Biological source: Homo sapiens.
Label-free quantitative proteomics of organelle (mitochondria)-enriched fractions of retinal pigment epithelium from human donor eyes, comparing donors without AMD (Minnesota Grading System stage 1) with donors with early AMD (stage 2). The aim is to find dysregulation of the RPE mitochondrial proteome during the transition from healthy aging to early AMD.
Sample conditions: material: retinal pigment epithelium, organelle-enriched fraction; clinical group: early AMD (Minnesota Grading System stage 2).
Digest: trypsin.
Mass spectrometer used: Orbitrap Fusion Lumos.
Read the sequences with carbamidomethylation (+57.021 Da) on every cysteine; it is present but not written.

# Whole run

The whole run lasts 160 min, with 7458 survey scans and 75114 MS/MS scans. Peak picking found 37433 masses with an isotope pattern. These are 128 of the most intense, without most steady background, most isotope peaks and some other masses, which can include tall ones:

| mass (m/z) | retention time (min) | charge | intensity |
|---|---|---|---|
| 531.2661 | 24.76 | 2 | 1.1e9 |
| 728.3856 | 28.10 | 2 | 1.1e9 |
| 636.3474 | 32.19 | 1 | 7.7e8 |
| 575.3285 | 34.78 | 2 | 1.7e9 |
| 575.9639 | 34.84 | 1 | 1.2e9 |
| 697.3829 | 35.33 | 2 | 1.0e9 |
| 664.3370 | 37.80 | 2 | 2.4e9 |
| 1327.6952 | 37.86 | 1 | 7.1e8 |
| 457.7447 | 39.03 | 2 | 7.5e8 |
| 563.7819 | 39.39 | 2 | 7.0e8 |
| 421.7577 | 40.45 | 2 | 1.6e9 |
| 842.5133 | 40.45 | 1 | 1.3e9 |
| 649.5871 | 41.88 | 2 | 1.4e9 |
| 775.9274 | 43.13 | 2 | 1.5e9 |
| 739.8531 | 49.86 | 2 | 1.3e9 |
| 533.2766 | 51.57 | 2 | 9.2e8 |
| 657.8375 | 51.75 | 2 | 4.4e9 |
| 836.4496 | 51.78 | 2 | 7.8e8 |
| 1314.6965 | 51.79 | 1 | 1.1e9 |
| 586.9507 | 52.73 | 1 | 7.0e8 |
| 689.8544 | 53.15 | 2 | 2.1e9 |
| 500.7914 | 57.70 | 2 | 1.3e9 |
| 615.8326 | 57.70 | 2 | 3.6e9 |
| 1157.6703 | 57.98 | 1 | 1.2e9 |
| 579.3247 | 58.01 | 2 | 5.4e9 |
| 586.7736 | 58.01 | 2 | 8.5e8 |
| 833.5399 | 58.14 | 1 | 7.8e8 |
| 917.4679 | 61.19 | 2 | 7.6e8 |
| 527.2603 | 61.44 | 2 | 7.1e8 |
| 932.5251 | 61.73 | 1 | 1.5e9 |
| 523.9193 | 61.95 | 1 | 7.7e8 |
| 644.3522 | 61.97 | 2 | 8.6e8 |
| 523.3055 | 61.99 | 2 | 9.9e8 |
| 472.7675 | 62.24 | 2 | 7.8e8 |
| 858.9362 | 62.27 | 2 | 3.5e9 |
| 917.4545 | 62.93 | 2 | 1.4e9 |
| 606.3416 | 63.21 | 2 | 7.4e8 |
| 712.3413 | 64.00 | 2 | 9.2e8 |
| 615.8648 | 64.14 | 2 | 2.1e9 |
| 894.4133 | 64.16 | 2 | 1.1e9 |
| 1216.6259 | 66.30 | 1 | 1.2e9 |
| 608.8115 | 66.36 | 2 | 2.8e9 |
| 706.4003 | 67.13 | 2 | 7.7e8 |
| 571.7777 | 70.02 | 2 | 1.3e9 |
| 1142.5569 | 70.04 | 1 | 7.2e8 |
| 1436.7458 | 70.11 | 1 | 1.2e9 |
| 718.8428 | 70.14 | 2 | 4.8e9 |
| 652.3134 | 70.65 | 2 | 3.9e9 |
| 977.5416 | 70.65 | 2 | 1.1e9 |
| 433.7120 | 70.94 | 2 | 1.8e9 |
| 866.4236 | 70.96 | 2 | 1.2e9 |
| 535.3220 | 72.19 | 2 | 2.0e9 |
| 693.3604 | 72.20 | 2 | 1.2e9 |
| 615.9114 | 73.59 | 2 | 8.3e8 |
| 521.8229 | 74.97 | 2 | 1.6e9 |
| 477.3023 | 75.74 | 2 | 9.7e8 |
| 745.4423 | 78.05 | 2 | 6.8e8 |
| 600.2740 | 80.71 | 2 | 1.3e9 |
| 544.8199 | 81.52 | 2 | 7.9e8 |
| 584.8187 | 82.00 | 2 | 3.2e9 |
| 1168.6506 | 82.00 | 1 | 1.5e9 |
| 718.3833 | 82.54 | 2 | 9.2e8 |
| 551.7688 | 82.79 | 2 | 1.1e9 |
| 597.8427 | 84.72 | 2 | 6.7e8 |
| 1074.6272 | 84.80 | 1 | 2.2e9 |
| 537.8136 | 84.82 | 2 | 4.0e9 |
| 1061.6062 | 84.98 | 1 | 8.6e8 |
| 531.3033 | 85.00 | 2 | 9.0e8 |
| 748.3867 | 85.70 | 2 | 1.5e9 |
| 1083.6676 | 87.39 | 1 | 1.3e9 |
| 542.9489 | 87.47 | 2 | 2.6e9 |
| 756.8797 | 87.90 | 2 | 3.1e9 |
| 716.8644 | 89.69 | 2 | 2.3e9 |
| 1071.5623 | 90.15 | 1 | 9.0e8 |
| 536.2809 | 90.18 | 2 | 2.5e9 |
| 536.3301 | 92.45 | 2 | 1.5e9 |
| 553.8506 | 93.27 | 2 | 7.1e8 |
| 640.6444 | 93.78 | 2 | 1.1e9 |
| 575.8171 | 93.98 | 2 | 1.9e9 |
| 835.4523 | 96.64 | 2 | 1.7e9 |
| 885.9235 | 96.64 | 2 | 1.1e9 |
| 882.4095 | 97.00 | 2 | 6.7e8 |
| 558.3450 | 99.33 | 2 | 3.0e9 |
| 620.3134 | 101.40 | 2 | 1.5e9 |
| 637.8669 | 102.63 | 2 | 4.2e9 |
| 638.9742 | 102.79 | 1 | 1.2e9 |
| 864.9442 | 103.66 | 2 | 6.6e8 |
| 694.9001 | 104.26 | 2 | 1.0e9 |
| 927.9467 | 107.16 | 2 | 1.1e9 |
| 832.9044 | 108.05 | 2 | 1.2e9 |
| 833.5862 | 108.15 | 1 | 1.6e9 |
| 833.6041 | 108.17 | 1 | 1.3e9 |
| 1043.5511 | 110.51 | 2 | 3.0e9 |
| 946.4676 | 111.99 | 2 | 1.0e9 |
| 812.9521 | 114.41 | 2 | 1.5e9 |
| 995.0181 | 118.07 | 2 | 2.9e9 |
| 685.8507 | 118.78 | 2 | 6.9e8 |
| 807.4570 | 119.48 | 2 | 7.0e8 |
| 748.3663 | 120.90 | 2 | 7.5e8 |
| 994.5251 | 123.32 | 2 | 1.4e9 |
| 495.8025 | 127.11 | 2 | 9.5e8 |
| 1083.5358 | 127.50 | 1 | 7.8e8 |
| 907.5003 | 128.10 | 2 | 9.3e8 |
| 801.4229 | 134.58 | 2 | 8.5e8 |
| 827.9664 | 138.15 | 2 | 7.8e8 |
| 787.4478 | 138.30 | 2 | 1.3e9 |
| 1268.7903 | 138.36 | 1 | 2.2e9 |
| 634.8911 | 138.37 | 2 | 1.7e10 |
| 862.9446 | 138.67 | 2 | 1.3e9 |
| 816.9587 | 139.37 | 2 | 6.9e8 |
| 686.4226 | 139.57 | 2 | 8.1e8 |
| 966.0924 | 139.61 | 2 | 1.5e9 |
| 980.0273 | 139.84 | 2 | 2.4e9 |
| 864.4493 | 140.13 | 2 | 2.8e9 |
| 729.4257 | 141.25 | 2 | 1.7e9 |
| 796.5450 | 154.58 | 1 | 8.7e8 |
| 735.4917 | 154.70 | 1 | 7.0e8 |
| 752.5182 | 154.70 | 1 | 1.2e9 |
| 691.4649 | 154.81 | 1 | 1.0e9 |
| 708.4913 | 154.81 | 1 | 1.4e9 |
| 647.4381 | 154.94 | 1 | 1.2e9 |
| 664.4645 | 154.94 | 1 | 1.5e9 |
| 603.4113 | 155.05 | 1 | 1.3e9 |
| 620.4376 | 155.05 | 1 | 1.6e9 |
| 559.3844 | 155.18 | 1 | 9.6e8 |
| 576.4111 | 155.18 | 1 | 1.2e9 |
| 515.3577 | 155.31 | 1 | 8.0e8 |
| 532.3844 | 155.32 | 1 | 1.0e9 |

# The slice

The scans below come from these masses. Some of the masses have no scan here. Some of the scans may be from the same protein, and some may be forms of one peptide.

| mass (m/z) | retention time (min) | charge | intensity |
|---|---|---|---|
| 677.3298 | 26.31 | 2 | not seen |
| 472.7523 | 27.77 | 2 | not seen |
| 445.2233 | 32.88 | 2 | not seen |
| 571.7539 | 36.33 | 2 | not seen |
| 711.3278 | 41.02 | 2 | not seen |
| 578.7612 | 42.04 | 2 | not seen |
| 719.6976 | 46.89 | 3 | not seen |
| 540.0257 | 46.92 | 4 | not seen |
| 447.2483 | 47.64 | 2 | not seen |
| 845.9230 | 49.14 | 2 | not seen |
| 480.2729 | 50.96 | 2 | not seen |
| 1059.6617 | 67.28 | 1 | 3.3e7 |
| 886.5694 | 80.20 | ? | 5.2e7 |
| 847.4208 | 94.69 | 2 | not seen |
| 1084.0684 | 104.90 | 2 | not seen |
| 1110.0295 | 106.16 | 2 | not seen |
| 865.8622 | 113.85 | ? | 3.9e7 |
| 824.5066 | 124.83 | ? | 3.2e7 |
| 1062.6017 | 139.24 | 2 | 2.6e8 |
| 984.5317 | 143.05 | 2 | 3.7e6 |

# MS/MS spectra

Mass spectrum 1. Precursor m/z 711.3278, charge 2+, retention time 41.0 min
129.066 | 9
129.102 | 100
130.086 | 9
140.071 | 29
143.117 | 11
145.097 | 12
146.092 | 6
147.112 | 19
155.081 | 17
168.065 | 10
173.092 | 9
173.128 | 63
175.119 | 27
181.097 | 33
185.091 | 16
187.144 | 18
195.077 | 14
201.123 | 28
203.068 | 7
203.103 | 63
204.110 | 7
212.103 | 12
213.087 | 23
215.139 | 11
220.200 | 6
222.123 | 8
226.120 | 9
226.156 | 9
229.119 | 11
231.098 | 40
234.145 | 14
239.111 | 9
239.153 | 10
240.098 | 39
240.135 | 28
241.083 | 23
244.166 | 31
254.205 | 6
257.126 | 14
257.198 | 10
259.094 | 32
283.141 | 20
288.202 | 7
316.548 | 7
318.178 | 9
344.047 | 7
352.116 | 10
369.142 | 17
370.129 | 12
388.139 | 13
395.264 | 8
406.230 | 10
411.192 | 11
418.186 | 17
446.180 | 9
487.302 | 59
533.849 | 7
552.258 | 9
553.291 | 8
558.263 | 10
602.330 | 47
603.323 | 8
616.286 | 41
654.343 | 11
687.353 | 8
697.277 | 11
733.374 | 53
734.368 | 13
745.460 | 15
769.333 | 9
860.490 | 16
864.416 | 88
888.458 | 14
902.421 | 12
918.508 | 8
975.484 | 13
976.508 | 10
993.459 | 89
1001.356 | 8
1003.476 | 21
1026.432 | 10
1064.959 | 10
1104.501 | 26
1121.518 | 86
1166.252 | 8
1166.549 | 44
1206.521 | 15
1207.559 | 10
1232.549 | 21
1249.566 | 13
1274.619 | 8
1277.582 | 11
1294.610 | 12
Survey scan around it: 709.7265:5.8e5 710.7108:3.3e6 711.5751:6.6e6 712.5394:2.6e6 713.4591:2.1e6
Identified fragments:
| m/z | ion |
|---|---|
| 145.097 | a(2) |
| 155.081 | b(2)-H2O |
| 173.092 | b(2) |
| 175.119 | y(1) |
| 283.141 | b(3)-H2O |
| 288.202 | y(2) |
| 411.192 | b(4)-H2O |
| 487.302 | y(4) |
| 552.258 | y(9)-H2O^2 |
| 558.263 | b(5) |
| 602.330 | y(5) |
| 616.286 | y(10)-H2O^2 |
| 733.374 | y(6) |
| 864.416 | y(7) |
| 993.459 | y(8) |
| 1104.501 | y(9)-NH3 |
| 1121.518 | y(9) |
| 1232.549 | y(10)-NH3 |
| 1249.566 | y(10) |
Best match: ATQQEMMDAQLR
Match confidence: high, 99%

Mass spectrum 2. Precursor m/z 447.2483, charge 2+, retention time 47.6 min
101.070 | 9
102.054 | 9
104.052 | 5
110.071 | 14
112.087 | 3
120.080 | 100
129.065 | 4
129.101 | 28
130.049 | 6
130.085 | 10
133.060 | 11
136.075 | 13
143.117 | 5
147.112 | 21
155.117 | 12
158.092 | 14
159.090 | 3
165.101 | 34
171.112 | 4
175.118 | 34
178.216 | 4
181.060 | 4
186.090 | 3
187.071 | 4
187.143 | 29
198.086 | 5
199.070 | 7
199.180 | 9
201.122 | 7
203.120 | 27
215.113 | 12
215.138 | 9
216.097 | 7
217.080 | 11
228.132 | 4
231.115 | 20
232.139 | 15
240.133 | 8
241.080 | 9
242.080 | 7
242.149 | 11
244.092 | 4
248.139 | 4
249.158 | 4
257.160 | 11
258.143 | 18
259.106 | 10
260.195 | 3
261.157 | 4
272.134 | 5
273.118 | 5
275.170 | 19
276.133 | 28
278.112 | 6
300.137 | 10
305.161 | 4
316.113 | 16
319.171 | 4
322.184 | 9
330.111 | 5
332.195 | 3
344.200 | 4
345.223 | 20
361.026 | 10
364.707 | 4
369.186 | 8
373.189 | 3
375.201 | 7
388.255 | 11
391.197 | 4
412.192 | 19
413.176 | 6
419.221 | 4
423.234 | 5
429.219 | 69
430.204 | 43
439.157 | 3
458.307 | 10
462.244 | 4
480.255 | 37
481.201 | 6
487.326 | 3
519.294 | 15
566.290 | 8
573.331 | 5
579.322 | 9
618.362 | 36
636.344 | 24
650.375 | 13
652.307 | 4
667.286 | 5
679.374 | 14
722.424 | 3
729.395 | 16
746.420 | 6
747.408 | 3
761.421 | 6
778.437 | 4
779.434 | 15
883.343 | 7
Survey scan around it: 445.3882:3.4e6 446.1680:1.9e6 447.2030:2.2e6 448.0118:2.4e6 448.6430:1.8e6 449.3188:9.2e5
Identified fragments:
| m/z | ion |
|---|---|
| 101.070 | Imm-Q |
| 104.052 | Imm-M |
| 120.080 | Imm-F |
| 129.101 | y(1)-H2O |
| 130.085 | y(1)-NH3 |
| 147.112 | y(1) |
| 248.139 | a(2) |
| 257.160 | y(2)-H2O |
| 258.143 | y(2)-NH3 |
| 259.106 | b(2)-NH3 |
| 275.170 | y(2) |
| 276.133 | b(2) |
| 344.200 | int. VMI |
| 373.189 | int. MIQ |
| 375.201 | b(3) |
| 388.255 | y(3) |
| 519.294 | y(4) |
| 618.362 | y(5) |
| 729.395 | y(6)-NH3 |
| 746.420 | y(6) |
Best match: FQVMIQK
Match confidence: high, 99%

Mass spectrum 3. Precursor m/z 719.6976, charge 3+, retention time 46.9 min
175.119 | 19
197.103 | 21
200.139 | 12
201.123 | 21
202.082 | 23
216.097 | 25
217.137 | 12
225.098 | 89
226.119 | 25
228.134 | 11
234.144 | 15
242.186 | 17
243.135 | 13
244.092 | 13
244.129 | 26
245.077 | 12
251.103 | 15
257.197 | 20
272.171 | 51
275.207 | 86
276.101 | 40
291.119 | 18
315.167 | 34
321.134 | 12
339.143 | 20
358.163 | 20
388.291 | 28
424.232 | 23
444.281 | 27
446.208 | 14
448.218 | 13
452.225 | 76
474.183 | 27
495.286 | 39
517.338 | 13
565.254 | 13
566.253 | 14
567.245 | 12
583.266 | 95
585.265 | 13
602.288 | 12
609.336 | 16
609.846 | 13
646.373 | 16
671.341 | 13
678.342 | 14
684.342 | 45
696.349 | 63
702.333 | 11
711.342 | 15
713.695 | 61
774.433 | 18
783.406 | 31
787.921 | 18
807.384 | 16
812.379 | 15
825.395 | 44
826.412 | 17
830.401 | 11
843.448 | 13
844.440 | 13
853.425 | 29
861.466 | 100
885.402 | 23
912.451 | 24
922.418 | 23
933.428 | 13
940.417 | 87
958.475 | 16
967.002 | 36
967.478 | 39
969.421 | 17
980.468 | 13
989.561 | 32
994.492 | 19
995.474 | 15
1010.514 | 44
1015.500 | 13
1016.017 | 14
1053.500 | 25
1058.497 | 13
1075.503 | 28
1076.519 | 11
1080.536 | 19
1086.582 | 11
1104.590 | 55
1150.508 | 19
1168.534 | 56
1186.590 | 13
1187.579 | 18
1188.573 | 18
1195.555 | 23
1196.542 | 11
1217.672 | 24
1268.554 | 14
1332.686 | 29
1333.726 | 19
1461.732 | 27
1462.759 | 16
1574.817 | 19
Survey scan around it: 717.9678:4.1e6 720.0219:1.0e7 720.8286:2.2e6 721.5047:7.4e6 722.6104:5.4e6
Identified fragments:
| m/z | ion |
|---|---|
| 197.103 | a(2) |
| 200.139 | int. NL-CO |
| 202.082 | int. SN |
| 216.097 | int. SQ |
| 225.098 | b(2) |
| 228.134 | int. NL |
| 242.186 | int. IK |
| 243.135 | int. LE |
| 244.129 | int. DK |
| 245.077 | int. ED |
| 257.197 | y(2)-H2O |
| 275.207 | y(2) |
| 315.167 | int. SNL |
| 321.134 | b(3)-H2O |
| 339.143 | b(3) |
| 358.163 | int. LED |
| 388.291 | y(3) |
| 424.232 | a(4) |
| 446.208 | int. SNLM |
| 452.225 | b(4) |
| 474.183 | int. SQEE |
| 495.286 | y(8)^2 |
| 517.338 | y(4) |
| 565.254 | b(5)-H2O |
| 583.266 | b(5) |
| 609.336 | y(10)^2 |
| 646.373 | y(5) |
| 678.342 | b(6)-H2O |
| 696.349 | b(6) |
| 713.695 | p-H2O^3 |
| 774.433 | y(6) |
| 787.921 | y(13)^2 |
| 807.384 | b(7)-H2O |
| 812.379 | b(14)-NH3^2 |
| 825.395 | b(7) |
| 843.448 | y(7)-H2O |
| 844.440 | y(7)-NH3 |
| 853.425 | y(14)^2 |
| 861.466 | y(7) |
| 885.402 | b(15)^2 |
| 922.418 | b(8)-H2O |
| 933.428 | b(16)-NH3^2 |
| 940.417 | b(8) |
| 958.475 | y(16)-NH3^2 |
| 967.002 | y(16)^2 |
| 989.561 | y(8) |
| 1010.514 | y(17)^2 |
| 1053.500 | b(9) |
| 1086.582 | y(9)-H2O |
| 1104.590 | y(9) |
| 1150.508 | b(10)-H2O |
| 1168.534 | b(10) |
| 1217.672 | y(10) |
| 1332.686 | y(11) |
| 1461.732 | y(12) |
| 1574.817 | y(13) |
Best match: HSNLMLEDLDKSQEEIKK
Match confidence: high, 99%

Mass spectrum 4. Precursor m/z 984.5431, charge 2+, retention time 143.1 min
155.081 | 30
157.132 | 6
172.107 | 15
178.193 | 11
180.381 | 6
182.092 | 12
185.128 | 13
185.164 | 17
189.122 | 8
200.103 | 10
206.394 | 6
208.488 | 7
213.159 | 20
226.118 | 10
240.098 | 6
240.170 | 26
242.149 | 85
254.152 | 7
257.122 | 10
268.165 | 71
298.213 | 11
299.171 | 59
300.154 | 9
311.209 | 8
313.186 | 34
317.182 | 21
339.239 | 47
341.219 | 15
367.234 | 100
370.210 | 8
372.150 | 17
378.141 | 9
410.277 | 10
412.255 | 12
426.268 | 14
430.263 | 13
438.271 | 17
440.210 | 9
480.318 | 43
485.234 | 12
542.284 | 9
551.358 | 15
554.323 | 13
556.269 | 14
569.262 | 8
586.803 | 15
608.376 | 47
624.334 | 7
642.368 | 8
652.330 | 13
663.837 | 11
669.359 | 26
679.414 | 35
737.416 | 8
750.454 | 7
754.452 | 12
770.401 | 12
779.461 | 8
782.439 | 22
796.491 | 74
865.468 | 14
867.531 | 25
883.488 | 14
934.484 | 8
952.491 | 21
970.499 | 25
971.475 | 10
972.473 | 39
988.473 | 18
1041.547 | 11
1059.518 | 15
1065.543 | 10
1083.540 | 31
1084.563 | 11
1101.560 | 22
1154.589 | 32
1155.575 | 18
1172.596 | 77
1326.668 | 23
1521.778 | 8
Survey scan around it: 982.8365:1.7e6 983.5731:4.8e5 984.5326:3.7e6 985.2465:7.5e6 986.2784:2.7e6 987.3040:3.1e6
Identified fragments:
| m/z | ion |
|---|---|
| 157.132 | a(2) |
| 185.128 | b(2) |
| 189.122 | y(2) |
| 226.118 | int. APG |
| 268.165 | int. PGL |
| 298.213 | b(3) |
| 299.171 | y(3)-H2O |
| 300.154 | y(3)-NH3 |
| 313.186 | int. ALQ |
| 317.182 | y(3) |
| 341.219 | int. VIQ |
| 367.234 | int. PGLV |
| 370.210 | int. LQQ |
| 372.150 | int. QQD |
| 412.255 | y(4)-H2O |
| 426.268 | b(4) |
| 430.263 | y(4) |
| 480.318 | int. PGLVI |
| 485.234 | int. LQQD |
| 554.323 | b(5) |
| 608.376 | int. PGLVIQ |
| 652.330 | b(6)-NH3 |
| 669.359 | b(6) |
| 779.461 | y(8)-NH3 |
| 782.439 | b(7) |
| 796.491 | y(8) |
| 865.468 | b(8)-H2O |
| 867.531 | y(9) |
| 883.488 | b(8) |
| 1083.540 | b(10)-H2O |
| 1101.560 | b(10) |
| 1154.589 | b(11)-H2O |
| 1155.575 | b(11)-NH3 |
| 1172.596 | b(11) |
| 1326.668 | b(13) |
| 1521.778 | b(15)-NH3 |
Best match: LALQQDLTSMAPGLVIQAV
Match confidence: high, 99%

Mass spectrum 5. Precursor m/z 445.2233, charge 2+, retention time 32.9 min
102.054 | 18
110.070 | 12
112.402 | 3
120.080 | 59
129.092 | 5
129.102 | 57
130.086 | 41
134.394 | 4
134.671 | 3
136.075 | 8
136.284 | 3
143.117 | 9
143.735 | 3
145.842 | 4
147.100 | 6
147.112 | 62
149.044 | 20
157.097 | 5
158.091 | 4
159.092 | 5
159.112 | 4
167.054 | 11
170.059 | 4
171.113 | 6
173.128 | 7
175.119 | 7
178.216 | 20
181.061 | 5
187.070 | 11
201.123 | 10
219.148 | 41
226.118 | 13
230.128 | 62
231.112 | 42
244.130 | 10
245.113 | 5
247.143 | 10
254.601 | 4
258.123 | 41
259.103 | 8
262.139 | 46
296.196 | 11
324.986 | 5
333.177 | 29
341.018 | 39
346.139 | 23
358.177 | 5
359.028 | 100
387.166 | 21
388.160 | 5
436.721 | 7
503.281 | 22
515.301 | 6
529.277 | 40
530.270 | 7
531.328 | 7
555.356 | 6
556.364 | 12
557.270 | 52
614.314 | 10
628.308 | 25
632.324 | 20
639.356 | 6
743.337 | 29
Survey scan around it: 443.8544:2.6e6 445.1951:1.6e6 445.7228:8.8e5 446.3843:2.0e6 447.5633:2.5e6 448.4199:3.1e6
Identified fragments:
| m/z | ion |
|---|---|
| 120.080 | Imm-F |
| 129.102 | y(1)-H2O |
| 130.086 | y(1)-NH3 |
| 147.112 | y(1) |
| 244.130 | y(2)-H2O |
| 245.113 | y(2)-NH3 |
| 258.123 | b(2)-H2O |
| 262.139 | y(2) |
| 333.177 | y(3) |
| 387.166 | b(3) |
| 503.281 | y(5) |
| 529.277 | a(5) |
| 557.270 | b(5) |
| 614.314 | y(6) |
| 628.308 | b(6) |
| 743.337 | b(7) |
Best match: QFE[Dehydrated]GLADK
Match confidence: very low, 35%

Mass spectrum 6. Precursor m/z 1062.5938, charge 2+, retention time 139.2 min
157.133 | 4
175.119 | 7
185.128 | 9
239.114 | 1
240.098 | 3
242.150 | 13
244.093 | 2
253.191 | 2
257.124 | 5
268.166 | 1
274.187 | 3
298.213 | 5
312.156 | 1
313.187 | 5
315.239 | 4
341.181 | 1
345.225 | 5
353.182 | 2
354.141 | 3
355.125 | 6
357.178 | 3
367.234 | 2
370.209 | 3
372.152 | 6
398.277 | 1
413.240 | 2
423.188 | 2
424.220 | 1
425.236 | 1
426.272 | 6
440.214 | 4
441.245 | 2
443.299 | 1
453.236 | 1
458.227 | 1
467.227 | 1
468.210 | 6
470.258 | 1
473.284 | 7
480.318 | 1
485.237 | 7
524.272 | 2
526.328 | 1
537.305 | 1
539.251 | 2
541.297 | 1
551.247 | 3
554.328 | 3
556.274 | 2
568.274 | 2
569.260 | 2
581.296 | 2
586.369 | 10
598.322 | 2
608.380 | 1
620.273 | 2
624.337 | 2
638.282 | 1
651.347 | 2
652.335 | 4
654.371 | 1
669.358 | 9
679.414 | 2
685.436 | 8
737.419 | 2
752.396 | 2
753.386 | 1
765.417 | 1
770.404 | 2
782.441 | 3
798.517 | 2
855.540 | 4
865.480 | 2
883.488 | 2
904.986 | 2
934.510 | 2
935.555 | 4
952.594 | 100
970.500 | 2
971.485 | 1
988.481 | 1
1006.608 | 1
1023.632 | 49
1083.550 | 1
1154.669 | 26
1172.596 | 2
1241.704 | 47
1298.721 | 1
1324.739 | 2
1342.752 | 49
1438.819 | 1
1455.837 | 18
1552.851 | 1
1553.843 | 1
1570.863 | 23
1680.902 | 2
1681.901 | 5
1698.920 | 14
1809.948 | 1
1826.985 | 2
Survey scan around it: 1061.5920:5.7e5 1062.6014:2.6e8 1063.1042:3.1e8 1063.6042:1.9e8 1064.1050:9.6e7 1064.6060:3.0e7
Compared with scan 4, this peptide measures about 156.10 Da heavier. Shared peaks include scan 4's b(2), b(3), b(4), b(5), b(6), b(7), b(8) and b(11). Moved by the same mass: scan 4's y(2) to 345.225 (y(3) here), y(3) to 473.284 (y(4) here), y(4) to 586.369 (y(5) here), y(8) to 952.594 (y(9) here), y(9) to 1023.632 (y(10) here).
Identified fragments:
| m/z | ion |
|---|---|
| 157.133 | a(2) |
| 175.119 | y(1) |
| 185.128 | b(2) |
| 242.150 | int. LQ |
| 244.093 | int. QD |
| 257.124 | int. QQ |
| 268.166 | int. PGL |
| 274.187 | y(2) |
| 298.213 | b(3) |
| 313.187 | int. ALQ |
| 345.225 | y(3) |
| 357.178 | int. QDL |
| 367.234 | int. PGLV |
| 370.209 | int. LQQ |
| 372.152 | int. QQD |
| 398.277 | a(4) |
| 426.272 | b(4) |
| 441.245 | int. ALQQ |
| 458.227 | int. QDLT |
| 473.284 | y(4) |
| 480.318 | int. PGLVI |
| 485.237 | int. LQQD |
| 537.305 | b(5)-NH3 |
| 554.328 | b(5) |
| 586.369 | y(5) |
| 608.380 | int. PGLVIQ |
| 651.347 | b(6)-H2O |
| 652.335 | b(6)-NH3 |
| 669.358 | b(6) |
| 685.436 | y(6) |
| 765.417 | b(7)-NH3 |
| 782.441 | b(7) |
| 798.517 | y(7) |
| 855.540 | y(8) |
| 865.480 | b(8)-H2O |
| 883.488 | b(8) |
| 904.986 | y(17)-H2O^2 |
| 952.594 | y(9) |
| 1006.608 | y(10)-NH3 |
| 1023.632 | y(10) |
| 1083.550 | b(10)-H2O |
| 1154.669 | y(11) |
| 1172.596 | b(11) |
| 1241.704 | y(12) |
| 1324.739 | y(13)-H2O |
| 1342.752 | y(13) |
| 1438.819 | y(14)-NH3 |
| 1455.837 | y(14) |
| 1552.851 | y(15)-H2O |
| 1553.843 | y(15)-NH3 |
| 1570.863 | y(15) |
| 1680.902 | y(16)-H2O |
| 1681.901 | y(16)-NH3 |
| 1698.920 | y(16) |
| 1809.948 | y(17)-NH3 |
| 1826.985 | y(17) |
Best match: LALQQDLTSMAPGLVIQAVR
Match confidence: high, 99%

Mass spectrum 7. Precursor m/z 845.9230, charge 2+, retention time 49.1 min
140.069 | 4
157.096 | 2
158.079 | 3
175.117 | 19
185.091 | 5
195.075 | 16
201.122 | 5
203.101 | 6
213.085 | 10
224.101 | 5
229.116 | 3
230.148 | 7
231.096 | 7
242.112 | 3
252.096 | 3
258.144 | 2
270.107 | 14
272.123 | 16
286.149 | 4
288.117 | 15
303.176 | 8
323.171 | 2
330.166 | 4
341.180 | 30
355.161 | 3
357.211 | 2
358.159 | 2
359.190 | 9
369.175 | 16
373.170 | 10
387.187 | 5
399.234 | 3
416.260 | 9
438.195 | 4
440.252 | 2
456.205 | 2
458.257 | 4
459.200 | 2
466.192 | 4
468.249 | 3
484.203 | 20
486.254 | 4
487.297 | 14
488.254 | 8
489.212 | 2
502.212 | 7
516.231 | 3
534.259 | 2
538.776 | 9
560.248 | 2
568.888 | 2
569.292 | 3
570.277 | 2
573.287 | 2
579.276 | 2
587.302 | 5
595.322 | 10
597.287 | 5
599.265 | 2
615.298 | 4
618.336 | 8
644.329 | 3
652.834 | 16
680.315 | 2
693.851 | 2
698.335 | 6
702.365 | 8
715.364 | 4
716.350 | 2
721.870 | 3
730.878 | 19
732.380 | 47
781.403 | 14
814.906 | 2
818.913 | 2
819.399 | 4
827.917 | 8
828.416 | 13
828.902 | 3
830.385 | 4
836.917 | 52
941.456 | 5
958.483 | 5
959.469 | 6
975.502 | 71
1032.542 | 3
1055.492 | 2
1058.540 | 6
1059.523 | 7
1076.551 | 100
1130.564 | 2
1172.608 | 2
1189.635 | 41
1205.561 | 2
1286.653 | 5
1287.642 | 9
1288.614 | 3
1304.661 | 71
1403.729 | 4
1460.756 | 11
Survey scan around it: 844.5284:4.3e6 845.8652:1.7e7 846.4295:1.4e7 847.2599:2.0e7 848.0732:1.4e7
Identified fragments:
| m/z | ion |
|---|---|
| 157.096 | int. GV |
| 175.117 | y(1) |
| 201.122 | int. DL-CO |
| 203.101 | a(2) |
| 213.085 | b(2)-H2O |
| 229.116 | int. DL |
| 230.148 | int. TK |
| 231.096 | b(2) |
| 258.144 | int. TGV |
| 270.107 | b(3)-H2O |
| 272.123 | int. GVD |
| 286.149 | y(2)-NH3 |
| 288.117 | b(3) |
| 303.176 | y(2) |
| 330.166 | int. DLT |
| 359.190 | a(4) |
| 369.175 | b(4)-H2O |
| 373.170 | int. TGVD |
| 387.187 | b(4) |
| 399.234 | y(3)-NH3 |
| 416.260 | y(3) |
| 458.257 | int. DLTK |
| 484.203 | b(5)-H2O |
| 487.297 | y(4) |
| 488.254 | y(8)^2 |
| 489.212 | int. KDNM |
| 502.212 | b(5) |
| 538.776 | y(9)^2 |
| 587.302 | a(6) |
| 595.322 | y(10)^2 |
| 597.287 | b(6)-H2O |
| 615.298 | b(6) |
| 618.336 | y(5) |
| 644.329 | y(11)-NH3^2 |
| 652.834 | y(11)^2 |
| 693.851 | y(12)-NH3^2 |
| 698.335 | b(7)-H2O |
| 702.365 | y(12)^2 |
| 715.364 | y(6)-NH3 |
| 716.350 | b(7) |
| 721.870 | y(13)-H2O^2 |
| 730.878 | y(13)^2 |
| 732.380 | y(6) |
| 781.403 | y(14)^2 |
| 830.385 | y(7)-NH3 |
| 836.917 | p-H2O^2 |
| 941.456 | b(9)-H2O |
| 958.483 | y(8)-NH3 |
| 959.469 | b(9) |
| 975.502 | y(8) |
| 1055.492 | b(10)-H2O |
| 1058.540 | y(9)-H2O |
| 1059.523 | y(9)-NH3 |
| 1076.551 | y(9) |
| 1172.608 | y(10)-NH3 |
| 1189.635 | y(10) |
| 1286.653 | y(11)-H2O |
| 1287.642 | y(11)-NH3 |
| 1304.661 | y(11) |
| 1403.729 | y(12) |
| 1460.756 | y(13) |
Best match: ETGVDLTKDNMALQR
Match confidence: high, 99%

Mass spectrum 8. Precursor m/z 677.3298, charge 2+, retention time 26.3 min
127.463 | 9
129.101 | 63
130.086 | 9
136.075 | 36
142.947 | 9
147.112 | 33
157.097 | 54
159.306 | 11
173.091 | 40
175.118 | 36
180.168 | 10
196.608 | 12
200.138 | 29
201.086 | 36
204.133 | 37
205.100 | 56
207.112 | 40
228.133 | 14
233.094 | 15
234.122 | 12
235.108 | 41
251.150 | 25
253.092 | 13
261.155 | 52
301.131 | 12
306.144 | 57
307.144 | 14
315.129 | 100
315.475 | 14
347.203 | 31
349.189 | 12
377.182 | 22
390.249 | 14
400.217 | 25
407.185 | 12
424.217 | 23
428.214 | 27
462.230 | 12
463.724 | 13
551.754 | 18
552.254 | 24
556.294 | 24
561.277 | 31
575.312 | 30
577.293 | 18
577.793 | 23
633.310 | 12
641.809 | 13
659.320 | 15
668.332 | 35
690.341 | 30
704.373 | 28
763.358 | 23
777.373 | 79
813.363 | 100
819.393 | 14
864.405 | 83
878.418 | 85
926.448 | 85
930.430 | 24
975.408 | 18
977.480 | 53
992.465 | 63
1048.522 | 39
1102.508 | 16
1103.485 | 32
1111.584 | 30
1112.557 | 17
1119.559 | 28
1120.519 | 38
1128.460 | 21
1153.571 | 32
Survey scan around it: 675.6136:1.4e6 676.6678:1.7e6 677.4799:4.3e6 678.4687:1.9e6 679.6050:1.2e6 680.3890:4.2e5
Identified fragments:
| m/z | ion |
|---|---|
| 129.101 | y(1)-H2O |
| 130.086 | y(1)-NH3 |
| 136.075 | Imm-Y |
| 147.112 | y(1) |
| 173.091 | a(2) |
| 201.086 | b(2) |
| 204.133 | y(2) |
| 261.155 | y(3) |
| 315.129 | b(3) |
| 400.217 | a(4) |
| 407.185 | y(7)^2 |
| 424.217 | y(4) |
| 428.214 | b(4) |
| 463.724 | y(8)^2 |
| 561.277 | y(5) |
| 577.293 | y(10)^2 |
| 577.793 | y(10)^2 isotope |
| 641.809 | y(11)^2 |
| 813.363 | y(7) |
| 926.448 | y(8) |
| 930.430 | b(8) |
| 1153.571 | y(10) |
Best match: AENLLHDHYGGK
Match confidence: high, 99%

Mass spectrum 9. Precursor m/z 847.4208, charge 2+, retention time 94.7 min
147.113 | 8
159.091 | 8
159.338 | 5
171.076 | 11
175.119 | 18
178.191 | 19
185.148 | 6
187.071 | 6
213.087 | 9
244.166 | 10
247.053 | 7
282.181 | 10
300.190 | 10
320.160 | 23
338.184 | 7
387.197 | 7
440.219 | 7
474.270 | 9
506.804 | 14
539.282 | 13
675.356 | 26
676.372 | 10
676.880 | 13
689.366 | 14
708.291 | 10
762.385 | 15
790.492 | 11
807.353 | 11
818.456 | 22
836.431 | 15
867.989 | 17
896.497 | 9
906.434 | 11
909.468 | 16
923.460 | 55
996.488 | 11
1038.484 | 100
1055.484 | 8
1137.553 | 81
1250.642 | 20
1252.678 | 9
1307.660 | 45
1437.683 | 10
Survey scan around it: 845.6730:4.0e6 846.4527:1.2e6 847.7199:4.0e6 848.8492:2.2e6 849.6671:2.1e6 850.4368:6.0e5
Identified fragments:
| m/z | ion |
|---|---|
| 175.119 | y(1) |
| 187.071 | int. EG |
| 474.270 | y(4) |
| 539.282 | b(6)-H2O |
| 689.366 | y(6) |
| 836.431 | y(7) |
| 906.434 | y(8)-NH3 |
| 923.460 | y(8) |
| 1038.484 | y(9) |
| 1137.553 | y(10) |
| 1250.642 | y(11) |
| 1307.660 | y(12) |
Best match: VGTEGLVDSFSQGLER
Match confidence: high, 99%

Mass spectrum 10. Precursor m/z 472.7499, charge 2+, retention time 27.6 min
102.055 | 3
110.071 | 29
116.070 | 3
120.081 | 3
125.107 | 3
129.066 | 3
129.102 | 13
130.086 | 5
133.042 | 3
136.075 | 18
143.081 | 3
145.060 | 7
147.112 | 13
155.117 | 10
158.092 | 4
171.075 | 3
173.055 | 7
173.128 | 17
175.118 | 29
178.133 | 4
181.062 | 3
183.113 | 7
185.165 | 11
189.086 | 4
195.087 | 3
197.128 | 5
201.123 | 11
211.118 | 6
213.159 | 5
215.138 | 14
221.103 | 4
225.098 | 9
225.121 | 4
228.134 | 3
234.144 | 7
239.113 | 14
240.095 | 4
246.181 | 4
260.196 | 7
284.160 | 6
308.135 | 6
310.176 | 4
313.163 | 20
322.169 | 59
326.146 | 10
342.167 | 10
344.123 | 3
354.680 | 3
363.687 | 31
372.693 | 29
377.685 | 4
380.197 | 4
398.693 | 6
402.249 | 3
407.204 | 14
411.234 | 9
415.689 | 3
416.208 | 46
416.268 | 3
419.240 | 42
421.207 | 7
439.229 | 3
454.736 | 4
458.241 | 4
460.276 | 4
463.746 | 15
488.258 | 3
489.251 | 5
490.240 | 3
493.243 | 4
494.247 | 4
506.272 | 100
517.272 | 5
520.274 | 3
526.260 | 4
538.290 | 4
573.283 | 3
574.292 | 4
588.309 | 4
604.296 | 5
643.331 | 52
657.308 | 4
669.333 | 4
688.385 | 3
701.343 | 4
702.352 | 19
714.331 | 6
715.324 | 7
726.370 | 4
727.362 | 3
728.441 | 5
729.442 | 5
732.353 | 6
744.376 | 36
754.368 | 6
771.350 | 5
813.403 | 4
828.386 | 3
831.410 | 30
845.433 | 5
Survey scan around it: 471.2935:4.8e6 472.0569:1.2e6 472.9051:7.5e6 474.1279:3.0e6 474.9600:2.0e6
Identified fragments:
| m/z | ion |
|---|---|
| 110.071 | Imm-H |
| 120.081 | Imm-F |
| 158.092 | y(1)-NH3 |
| 171.075 | int. ST-H2O |
| 173.128 | a(2) |
| 175.118 | y(1) |
| 183.113 | b(2)-H2O |
| 189.086 | int. ST |
| 201.123 | b(2) |
| 211.118 | int. TH-CO |
| 221.103 | int. TH-H2O |
| 225.098 | int. HS |
| 239.113 | int. TH |
| 284.160 | b(3)-H2O |
| 308.135 | int. STH-H2O |
| 313.163 | y(5)-H2O^2 |
| 322.169 | y(5)^2 |
| 326.146 | int. STH |
| 363.687 | y(6)-H2O^2 |
| 372.693 | y(6)^2 |
| 407.204 | y(7)-H2O^2 |
| 411.234 | a(4) |
| 416.208 | y(7)^2 |
| 419.240 | y(3) |
| 439.229 | b(4) |
| 463.746 | p-H2O^2 |
| 488.258 | y(4)-H2O |
| 506.272 | y(4) |
| 526.260 | b(5) |
| 643.331 | y(5) |
| 726.370 | y(6)-H2O |
| 744.376 | y(6) |
| 813.403 | y(7)-H2O |
| 831.410 | y(7) |
Best match: LSTHSPFR
Match confidence: high, 99%

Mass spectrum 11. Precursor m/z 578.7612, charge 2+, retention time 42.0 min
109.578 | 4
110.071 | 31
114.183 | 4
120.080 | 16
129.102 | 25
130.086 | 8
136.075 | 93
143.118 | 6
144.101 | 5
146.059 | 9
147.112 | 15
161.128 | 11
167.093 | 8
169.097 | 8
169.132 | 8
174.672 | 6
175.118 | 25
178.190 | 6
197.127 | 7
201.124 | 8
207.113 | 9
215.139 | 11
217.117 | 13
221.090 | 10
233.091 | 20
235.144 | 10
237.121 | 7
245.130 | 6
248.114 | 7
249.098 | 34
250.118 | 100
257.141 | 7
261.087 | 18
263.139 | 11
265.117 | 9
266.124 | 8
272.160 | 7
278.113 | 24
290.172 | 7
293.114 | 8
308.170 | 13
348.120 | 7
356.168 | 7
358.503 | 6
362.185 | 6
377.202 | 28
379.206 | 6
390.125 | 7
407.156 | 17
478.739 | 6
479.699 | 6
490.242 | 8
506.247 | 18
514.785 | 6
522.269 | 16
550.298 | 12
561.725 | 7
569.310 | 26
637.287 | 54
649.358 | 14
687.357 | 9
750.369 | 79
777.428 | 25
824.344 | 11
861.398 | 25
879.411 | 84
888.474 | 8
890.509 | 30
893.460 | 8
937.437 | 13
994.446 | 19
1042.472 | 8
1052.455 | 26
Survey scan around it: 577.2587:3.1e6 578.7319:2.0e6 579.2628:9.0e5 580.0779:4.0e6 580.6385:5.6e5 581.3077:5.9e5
Identified fragments:
| m/z | ion |
|---|---|
| 129.102 | y(1)-H2O |
| 130.086 | y(1)-NH3 |
| 136.075 | Imm-Y |
| 147.112 | y(1) |
| 245.130 | int. LM |
| 250.118 | a(2) |
| 261.087 | b(2)-NH3 |
| 265.117 | int. YE-CO |
| 272.160 | y(2)-H2O |
| 278.113 | b(2) |
| 290.172 | y(2) |
| 293.114 | int. YE |
| 348.120 | int. MES |
| 377.202 | y(3) |
| 390.125 | b(3)-NH3 |
| 407.156 | b(3) |
| 506.247 | y(4) |
| 637.287 | y(5) |
| 750.369 | y(6) |
| 861.398 | y(7)-H2O |
| 879.411 | y(7) |
| 1042.472 | y(8) |
Best match: NYELMESE[Methyl]K
Match confidence: fairly high, 90%

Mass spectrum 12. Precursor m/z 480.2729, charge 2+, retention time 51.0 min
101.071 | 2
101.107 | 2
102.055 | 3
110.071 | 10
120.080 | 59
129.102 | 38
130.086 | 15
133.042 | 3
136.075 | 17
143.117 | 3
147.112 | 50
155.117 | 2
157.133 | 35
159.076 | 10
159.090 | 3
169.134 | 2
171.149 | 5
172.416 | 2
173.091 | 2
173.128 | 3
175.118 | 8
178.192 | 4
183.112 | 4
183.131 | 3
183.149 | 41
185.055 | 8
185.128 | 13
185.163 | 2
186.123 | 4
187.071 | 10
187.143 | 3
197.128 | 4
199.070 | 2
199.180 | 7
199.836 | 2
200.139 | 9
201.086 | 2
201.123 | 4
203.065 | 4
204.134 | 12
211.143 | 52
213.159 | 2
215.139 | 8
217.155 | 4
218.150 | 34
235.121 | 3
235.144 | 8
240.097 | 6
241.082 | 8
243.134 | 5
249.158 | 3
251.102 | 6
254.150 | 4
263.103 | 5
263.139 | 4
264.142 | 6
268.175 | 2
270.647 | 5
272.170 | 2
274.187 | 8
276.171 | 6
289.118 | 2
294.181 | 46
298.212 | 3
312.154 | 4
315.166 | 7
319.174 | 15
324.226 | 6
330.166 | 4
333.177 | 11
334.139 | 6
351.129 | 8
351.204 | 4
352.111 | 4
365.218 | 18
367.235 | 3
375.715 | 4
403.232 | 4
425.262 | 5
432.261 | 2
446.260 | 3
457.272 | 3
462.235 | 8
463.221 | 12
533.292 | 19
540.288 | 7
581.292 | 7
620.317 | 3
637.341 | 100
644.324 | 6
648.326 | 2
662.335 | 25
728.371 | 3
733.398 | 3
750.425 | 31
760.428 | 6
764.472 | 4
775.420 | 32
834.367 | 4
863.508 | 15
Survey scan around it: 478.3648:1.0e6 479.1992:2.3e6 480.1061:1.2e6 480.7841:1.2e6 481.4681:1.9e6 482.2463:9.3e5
Identified fragments:
| m/z | ion |
|---|---|
| 101.107 | Imm-K |
| 102.055 | Imm-E |
| 129.102 | y(1)-H2O |
| 130.086 | y(1)-NH3 |
| 147.112 | y(1) |
| 157.133 | a(2) |
| 185.128 | b(2) |
| 186.123 | y(2)-H2O |
| 204.134 | y(2) |
| 298.212 | b(3) |
| 312.154 | int. IES-H2O |
| 315.166 | y(3)-H2O |
| 330.166 | int. IES |
| 333.177 | y(3) |
| 446.260 | y(4) |
| 533.292 | y(5) |
| 644.324 | y(6)-H2O |
| 662.335 | y(6) |
| 775.420 | y(7) |
Best match: ALIESIEGK
Match confidence: high, 99%

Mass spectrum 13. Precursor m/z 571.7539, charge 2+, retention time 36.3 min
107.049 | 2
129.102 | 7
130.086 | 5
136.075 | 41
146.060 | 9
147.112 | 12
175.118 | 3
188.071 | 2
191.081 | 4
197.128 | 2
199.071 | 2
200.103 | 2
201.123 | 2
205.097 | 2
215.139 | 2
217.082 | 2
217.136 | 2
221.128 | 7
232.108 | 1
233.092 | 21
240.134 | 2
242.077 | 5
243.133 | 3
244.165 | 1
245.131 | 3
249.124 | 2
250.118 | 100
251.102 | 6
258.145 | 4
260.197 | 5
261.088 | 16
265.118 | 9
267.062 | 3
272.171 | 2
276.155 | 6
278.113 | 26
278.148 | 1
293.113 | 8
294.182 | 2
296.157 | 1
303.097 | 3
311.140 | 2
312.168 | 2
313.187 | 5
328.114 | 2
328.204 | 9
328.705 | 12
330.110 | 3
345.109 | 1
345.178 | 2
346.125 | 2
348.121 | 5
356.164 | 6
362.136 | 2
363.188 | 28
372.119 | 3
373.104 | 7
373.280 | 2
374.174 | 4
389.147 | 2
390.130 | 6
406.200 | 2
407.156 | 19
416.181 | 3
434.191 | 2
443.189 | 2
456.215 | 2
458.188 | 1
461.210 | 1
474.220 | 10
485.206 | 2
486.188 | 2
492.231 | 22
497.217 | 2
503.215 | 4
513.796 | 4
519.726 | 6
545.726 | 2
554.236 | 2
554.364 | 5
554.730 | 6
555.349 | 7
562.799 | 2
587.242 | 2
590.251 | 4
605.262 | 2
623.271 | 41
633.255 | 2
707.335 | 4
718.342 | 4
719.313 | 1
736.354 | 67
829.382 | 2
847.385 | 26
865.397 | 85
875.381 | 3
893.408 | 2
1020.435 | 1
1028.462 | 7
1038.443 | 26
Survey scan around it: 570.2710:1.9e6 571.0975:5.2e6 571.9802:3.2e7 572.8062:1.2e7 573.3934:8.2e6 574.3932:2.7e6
Against scan 11, the neutral mass is about 14.01 Da lighter. Recurring here: that scan's b(2), b(3) and y(1). Shifted by that mass: scan 11's y(2) to 276.155, y(3) to 363.188, y(4) to 492.231, y(5) to 623.271, y(6) to 736.354.
Identified fragments:
| m/z | ion |
|---|---|
| 129.102 | y(1)-H2O |
| 130.086 | y(1)-NH3 |
| 136.075 | Imm-Y |
| 147.112 | y(1) |
| 199.071 | int. ES-H2O |
| 215.139 | int. EL-CO |
| 217.082 | int. ES |
| 217.136 | int. LM-CO |
| 243.133 | int. EL |
| 245.131 | int. LM |
| 250.118 | a(2) |
| 258.145 | y(2)-H2O |
| 261.088 | b(2)-NH3 |
| 265.118 | int. YE-CO |
| 276.155 | y(2) |
| 278.113 | b(2) |
| 293.113 | int. YE |
| 328.114 | int. ESE-H2O |
| 330.110 | int. MES-H2O |
| 345.178 | y(3)-H2O |
| 346.125 | int. ESE |
| 348.121 | int. MES |
| 356.164 | int. ELM-H2O |
| 363.188 | y(3) |
| 374.174 | int. ELM |
| 389.147 | b(3)-H2O |
| 390.130 | b(3)-NH3 |
| 406.200 | int. YEL |
| 407.156 | b(3) |
| 461.210 | int. LMES |
| 474.220 | y(4)-H2O |
| 492.231 | y(4) |
| 503.215 | b(4)-NH3 |
| 605.262 | y(5)-H2O |
| 623.271 | y(5) |
| 718.342 | y(6)-H2O |
| 736.354 | y(6) |
| 847.385 | y(7)-H2O |
| 865.397 | y(7) |
| 1028.462 | y(8) |
Best match: NYELMESEK
Match confidence: high, 99%

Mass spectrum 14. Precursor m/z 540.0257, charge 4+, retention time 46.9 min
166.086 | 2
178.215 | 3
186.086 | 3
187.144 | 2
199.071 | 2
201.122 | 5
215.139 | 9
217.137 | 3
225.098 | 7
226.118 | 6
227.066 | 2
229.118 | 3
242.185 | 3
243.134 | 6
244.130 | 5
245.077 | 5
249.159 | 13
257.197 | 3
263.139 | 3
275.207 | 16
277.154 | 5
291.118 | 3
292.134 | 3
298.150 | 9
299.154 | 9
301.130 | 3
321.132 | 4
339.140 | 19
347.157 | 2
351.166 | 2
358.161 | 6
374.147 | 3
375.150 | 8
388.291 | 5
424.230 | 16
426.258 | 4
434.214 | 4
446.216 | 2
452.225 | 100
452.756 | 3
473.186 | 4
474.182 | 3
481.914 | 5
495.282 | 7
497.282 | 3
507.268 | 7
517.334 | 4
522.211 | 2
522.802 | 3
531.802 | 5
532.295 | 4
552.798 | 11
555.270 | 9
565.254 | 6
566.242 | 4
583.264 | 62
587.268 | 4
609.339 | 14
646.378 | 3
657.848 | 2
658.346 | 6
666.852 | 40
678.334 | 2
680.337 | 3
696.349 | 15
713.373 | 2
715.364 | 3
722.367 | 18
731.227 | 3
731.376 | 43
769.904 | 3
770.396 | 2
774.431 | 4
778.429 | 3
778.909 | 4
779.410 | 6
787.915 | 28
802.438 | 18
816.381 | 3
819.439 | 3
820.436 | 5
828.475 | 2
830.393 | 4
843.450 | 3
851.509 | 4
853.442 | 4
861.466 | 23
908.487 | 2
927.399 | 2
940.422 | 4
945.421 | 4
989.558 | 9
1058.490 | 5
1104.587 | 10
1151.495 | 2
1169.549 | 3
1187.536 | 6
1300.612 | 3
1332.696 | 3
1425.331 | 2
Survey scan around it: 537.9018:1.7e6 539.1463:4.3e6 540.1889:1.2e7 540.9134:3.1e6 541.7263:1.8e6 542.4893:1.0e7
The same neutral mass as scan 3, in a different charge state and at about the same time. Recurring here: scan 3's y(7), y(8), y(8)^2, y(9), y(10)^2, y(11), y(13)^2 and y(14)^2.
Identified fragments:
| m/z | ion |
|---|---|
| 201.122 | int. DL-CO |
| 215.139 | int. LE-CO |
| 225.098 | b(2) |
| 227.066 | int. ED-H2O |
| 229.118 | int. DL |
| 242.185 | int. IK |
| 243.134 | int. LE |
| 244.130 | int. DK |
| 245.077 | int. ED |
| 257.197 | y(2)-H2O |
| 275.207 | y(2) |
| 292.134 | b(5)^2 |
| 321.132 | b(3)-H2O |
| 339.140 | b(3) |
| 358.161 | int. LED |
| 388.291 | y(3) |
| 424.230 | a(4) |
| 434.214 | b(4)-H2O |
| 452.225 | b(4) |
| 473.186 | int. EDLD |
| 474.182 | int. SQEE |
| 495.282 | y(8)^2 |
| 517.334 | y(4) |
| 552.798 | y(9)^2 |
| 555.270 | a(5) |
| 565.254 | b(5)-H2O |
| 566.242 | b(5)-NH3 |
| 583.264 | b(5) |
| 609.339 | y(10)^2 |
| 646.378 | y(5) |
| 657.848 | y(11)-H2O^2 |
| 658.346 | y(11)-NH3^2 |
| 666.852 | y(11)^2 |
| 678.334 | b(6)-H2O |
| 696.349 | b(6) |
| 722.367 | y(12)-H2O^2 |
| 731.376 | y(12)^2 |
| 774.431 | y(6) |
| 778.909 | y(13)-H2O^2 |
| 779.410 | y(13)-NH3^2 |
| 787.915 | y(13)^2 |
| 843.450 | y(7)-H2O |
| 853.442 | y(14)^2 |
| 861.466 | y(7) |
| 940.422 | b(8) |
| 989.558 | y(8) |
| 1104.587 | y(9) |
| 1151.495 | b(10)-NH3 |
| 1332.696 | y(11) |
Best match: HSNLMLEDLDKSQEEIKK
Match confidence: high, 99%

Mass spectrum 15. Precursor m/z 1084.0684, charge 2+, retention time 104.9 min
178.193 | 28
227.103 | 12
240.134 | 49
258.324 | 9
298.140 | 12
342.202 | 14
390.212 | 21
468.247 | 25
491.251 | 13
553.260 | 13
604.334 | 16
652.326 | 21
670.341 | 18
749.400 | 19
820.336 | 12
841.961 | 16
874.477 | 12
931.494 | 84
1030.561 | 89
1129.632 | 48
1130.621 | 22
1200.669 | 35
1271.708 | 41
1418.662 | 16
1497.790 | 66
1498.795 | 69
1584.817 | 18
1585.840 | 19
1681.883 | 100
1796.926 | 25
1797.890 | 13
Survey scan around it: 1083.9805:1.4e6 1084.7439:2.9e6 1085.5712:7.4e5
Identified fragments:
| m/z | ion |
|---|---|
| 227.103 | int. PE |
| 240.134 | b(3)-H2O |
| 298.140 | int. PEA |
| 342.202 | int. ILD |
| 390.212 | y(3) |
| 468.247 | b(5)-H2O |
| 491.251 | y(4) |
| 553.260 | int. PSPEAA |
| 604.334 | y(5) |
| 652.326 | b(7)-H2O |
| 670.341 | b(7) |
| 749.400 | y(15)^2 |
| 874.477 | y(8) |
| 931.494 | y(9) |
| 1030.561 | y(10) |
| 1129.632 | y(11) |
| 1200.669 | y(12) |
| 1271.708 | y(13) |
| 1497.790 | y(15) |
| 1498.795 | y(15) isotope |
| 1584.817 | y(16) |
| 1681.883 | y(17) |
| 1796.926 | y(18) |
Best match: GSILDPSPEAAVVGGNVLTSQR
Match confidence: high, 99%

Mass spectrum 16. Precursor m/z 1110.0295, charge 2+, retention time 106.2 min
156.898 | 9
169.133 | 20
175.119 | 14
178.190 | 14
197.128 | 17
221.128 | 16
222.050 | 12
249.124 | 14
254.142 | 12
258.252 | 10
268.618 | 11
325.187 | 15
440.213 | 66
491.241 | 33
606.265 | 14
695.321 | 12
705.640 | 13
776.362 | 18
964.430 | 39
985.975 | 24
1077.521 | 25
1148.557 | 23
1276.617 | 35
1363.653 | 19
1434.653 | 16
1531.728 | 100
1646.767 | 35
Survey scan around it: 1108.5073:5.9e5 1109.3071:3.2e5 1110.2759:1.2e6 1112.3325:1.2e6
Identified fragments:
| m/z | ion |
|---|---|
| 169.133 | int. PV-CO |
| 175.119 | y(1) |
| 197.128 | int. PV |
| 221.128 | a(2) |
| 249.124 | b(2) |
| 325.187 | int. PVQ |
| 440.213 | int. PVQD |
| 491.241 | y(4) |
| 606.265 | y(5) |
| 964.430 | y(9) |
| 985.975 | y(20)^2 |
| 1077.521 | y(10) |
| 1148.557 | y(11) |
| 1276.617 | y(13) |
| 1363.653 | y(14) |
| 1531.728 | y(16) |
| 1646.767 | y(17) |
Best match: TFPVQDPASGAALGMVADCGVR
Match confidence: high, 99%

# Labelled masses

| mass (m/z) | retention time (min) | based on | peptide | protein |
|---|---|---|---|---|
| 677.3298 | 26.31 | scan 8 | AENLLHDHYGGK | POFUT2 |
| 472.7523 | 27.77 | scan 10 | LSTHSPFR | EPB41 |
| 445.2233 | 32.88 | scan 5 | QFE[Dehydrated]GLADK (only a guess) | ERLIN2, if the peptide is right |
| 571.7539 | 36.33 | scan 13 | NYELMESEK | ERLIN2 |
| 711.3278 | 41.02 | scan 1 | ATQQEMMDAQLR | NDUFB7 |
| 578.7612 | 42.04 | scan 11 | NYELMESE[Methyl]K | ERLIN2 |
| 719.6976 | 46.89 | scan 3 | HSNLMLEDLDKSQEEIKK | EPB41 |
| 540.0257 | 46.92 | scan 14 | HSNLMLEDLDKSQEEIKK | EPB41 |
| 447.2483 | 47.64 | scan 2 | FQVMIQK | TRAPPC6B |
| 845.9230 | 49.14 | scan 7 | ETGVDLTKDNMALQR | HSPA9 |
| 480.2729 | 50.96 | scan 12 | ALIESIEGK | NDUFV1 |
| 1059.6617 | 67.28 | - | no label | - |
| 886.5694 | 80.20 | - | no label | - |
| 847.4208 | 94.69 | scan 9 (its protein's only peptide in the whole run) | VGTEGLVDSFSQGLER | PPP6R2 (rests on one peptide) |
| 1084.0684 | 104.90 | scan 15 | GSILDPSPEAAVVGGNVLTSQR | OPLAH |
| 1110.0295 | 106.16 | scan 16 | TFPVQDPASGAALGMVADCGVR | ALDH5A1 |
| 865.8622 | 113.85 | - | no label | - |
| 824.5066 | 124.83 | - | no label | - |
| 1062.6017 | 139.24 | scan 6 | LALQQDLTSMAPGLVIQAVR | ERLIN2 |
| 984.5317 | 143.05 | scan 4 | LALQQDLTSMAPGLVIQAV | ERLIN2 |

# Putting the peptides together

- Scans 3, 10 and 14: 2 peptides of Protein 4.1 (EPB41, P11171). These scans cover residues 663-680 and 708-715 of its 864 residues.
- Scans 4, 6, 11 and 13: 3 peptides of Erlin-2 (ERLIN2, O94905). These scans cover residues 150-169 and 182-190 of its 339 residues. Scan 5 may belong here too.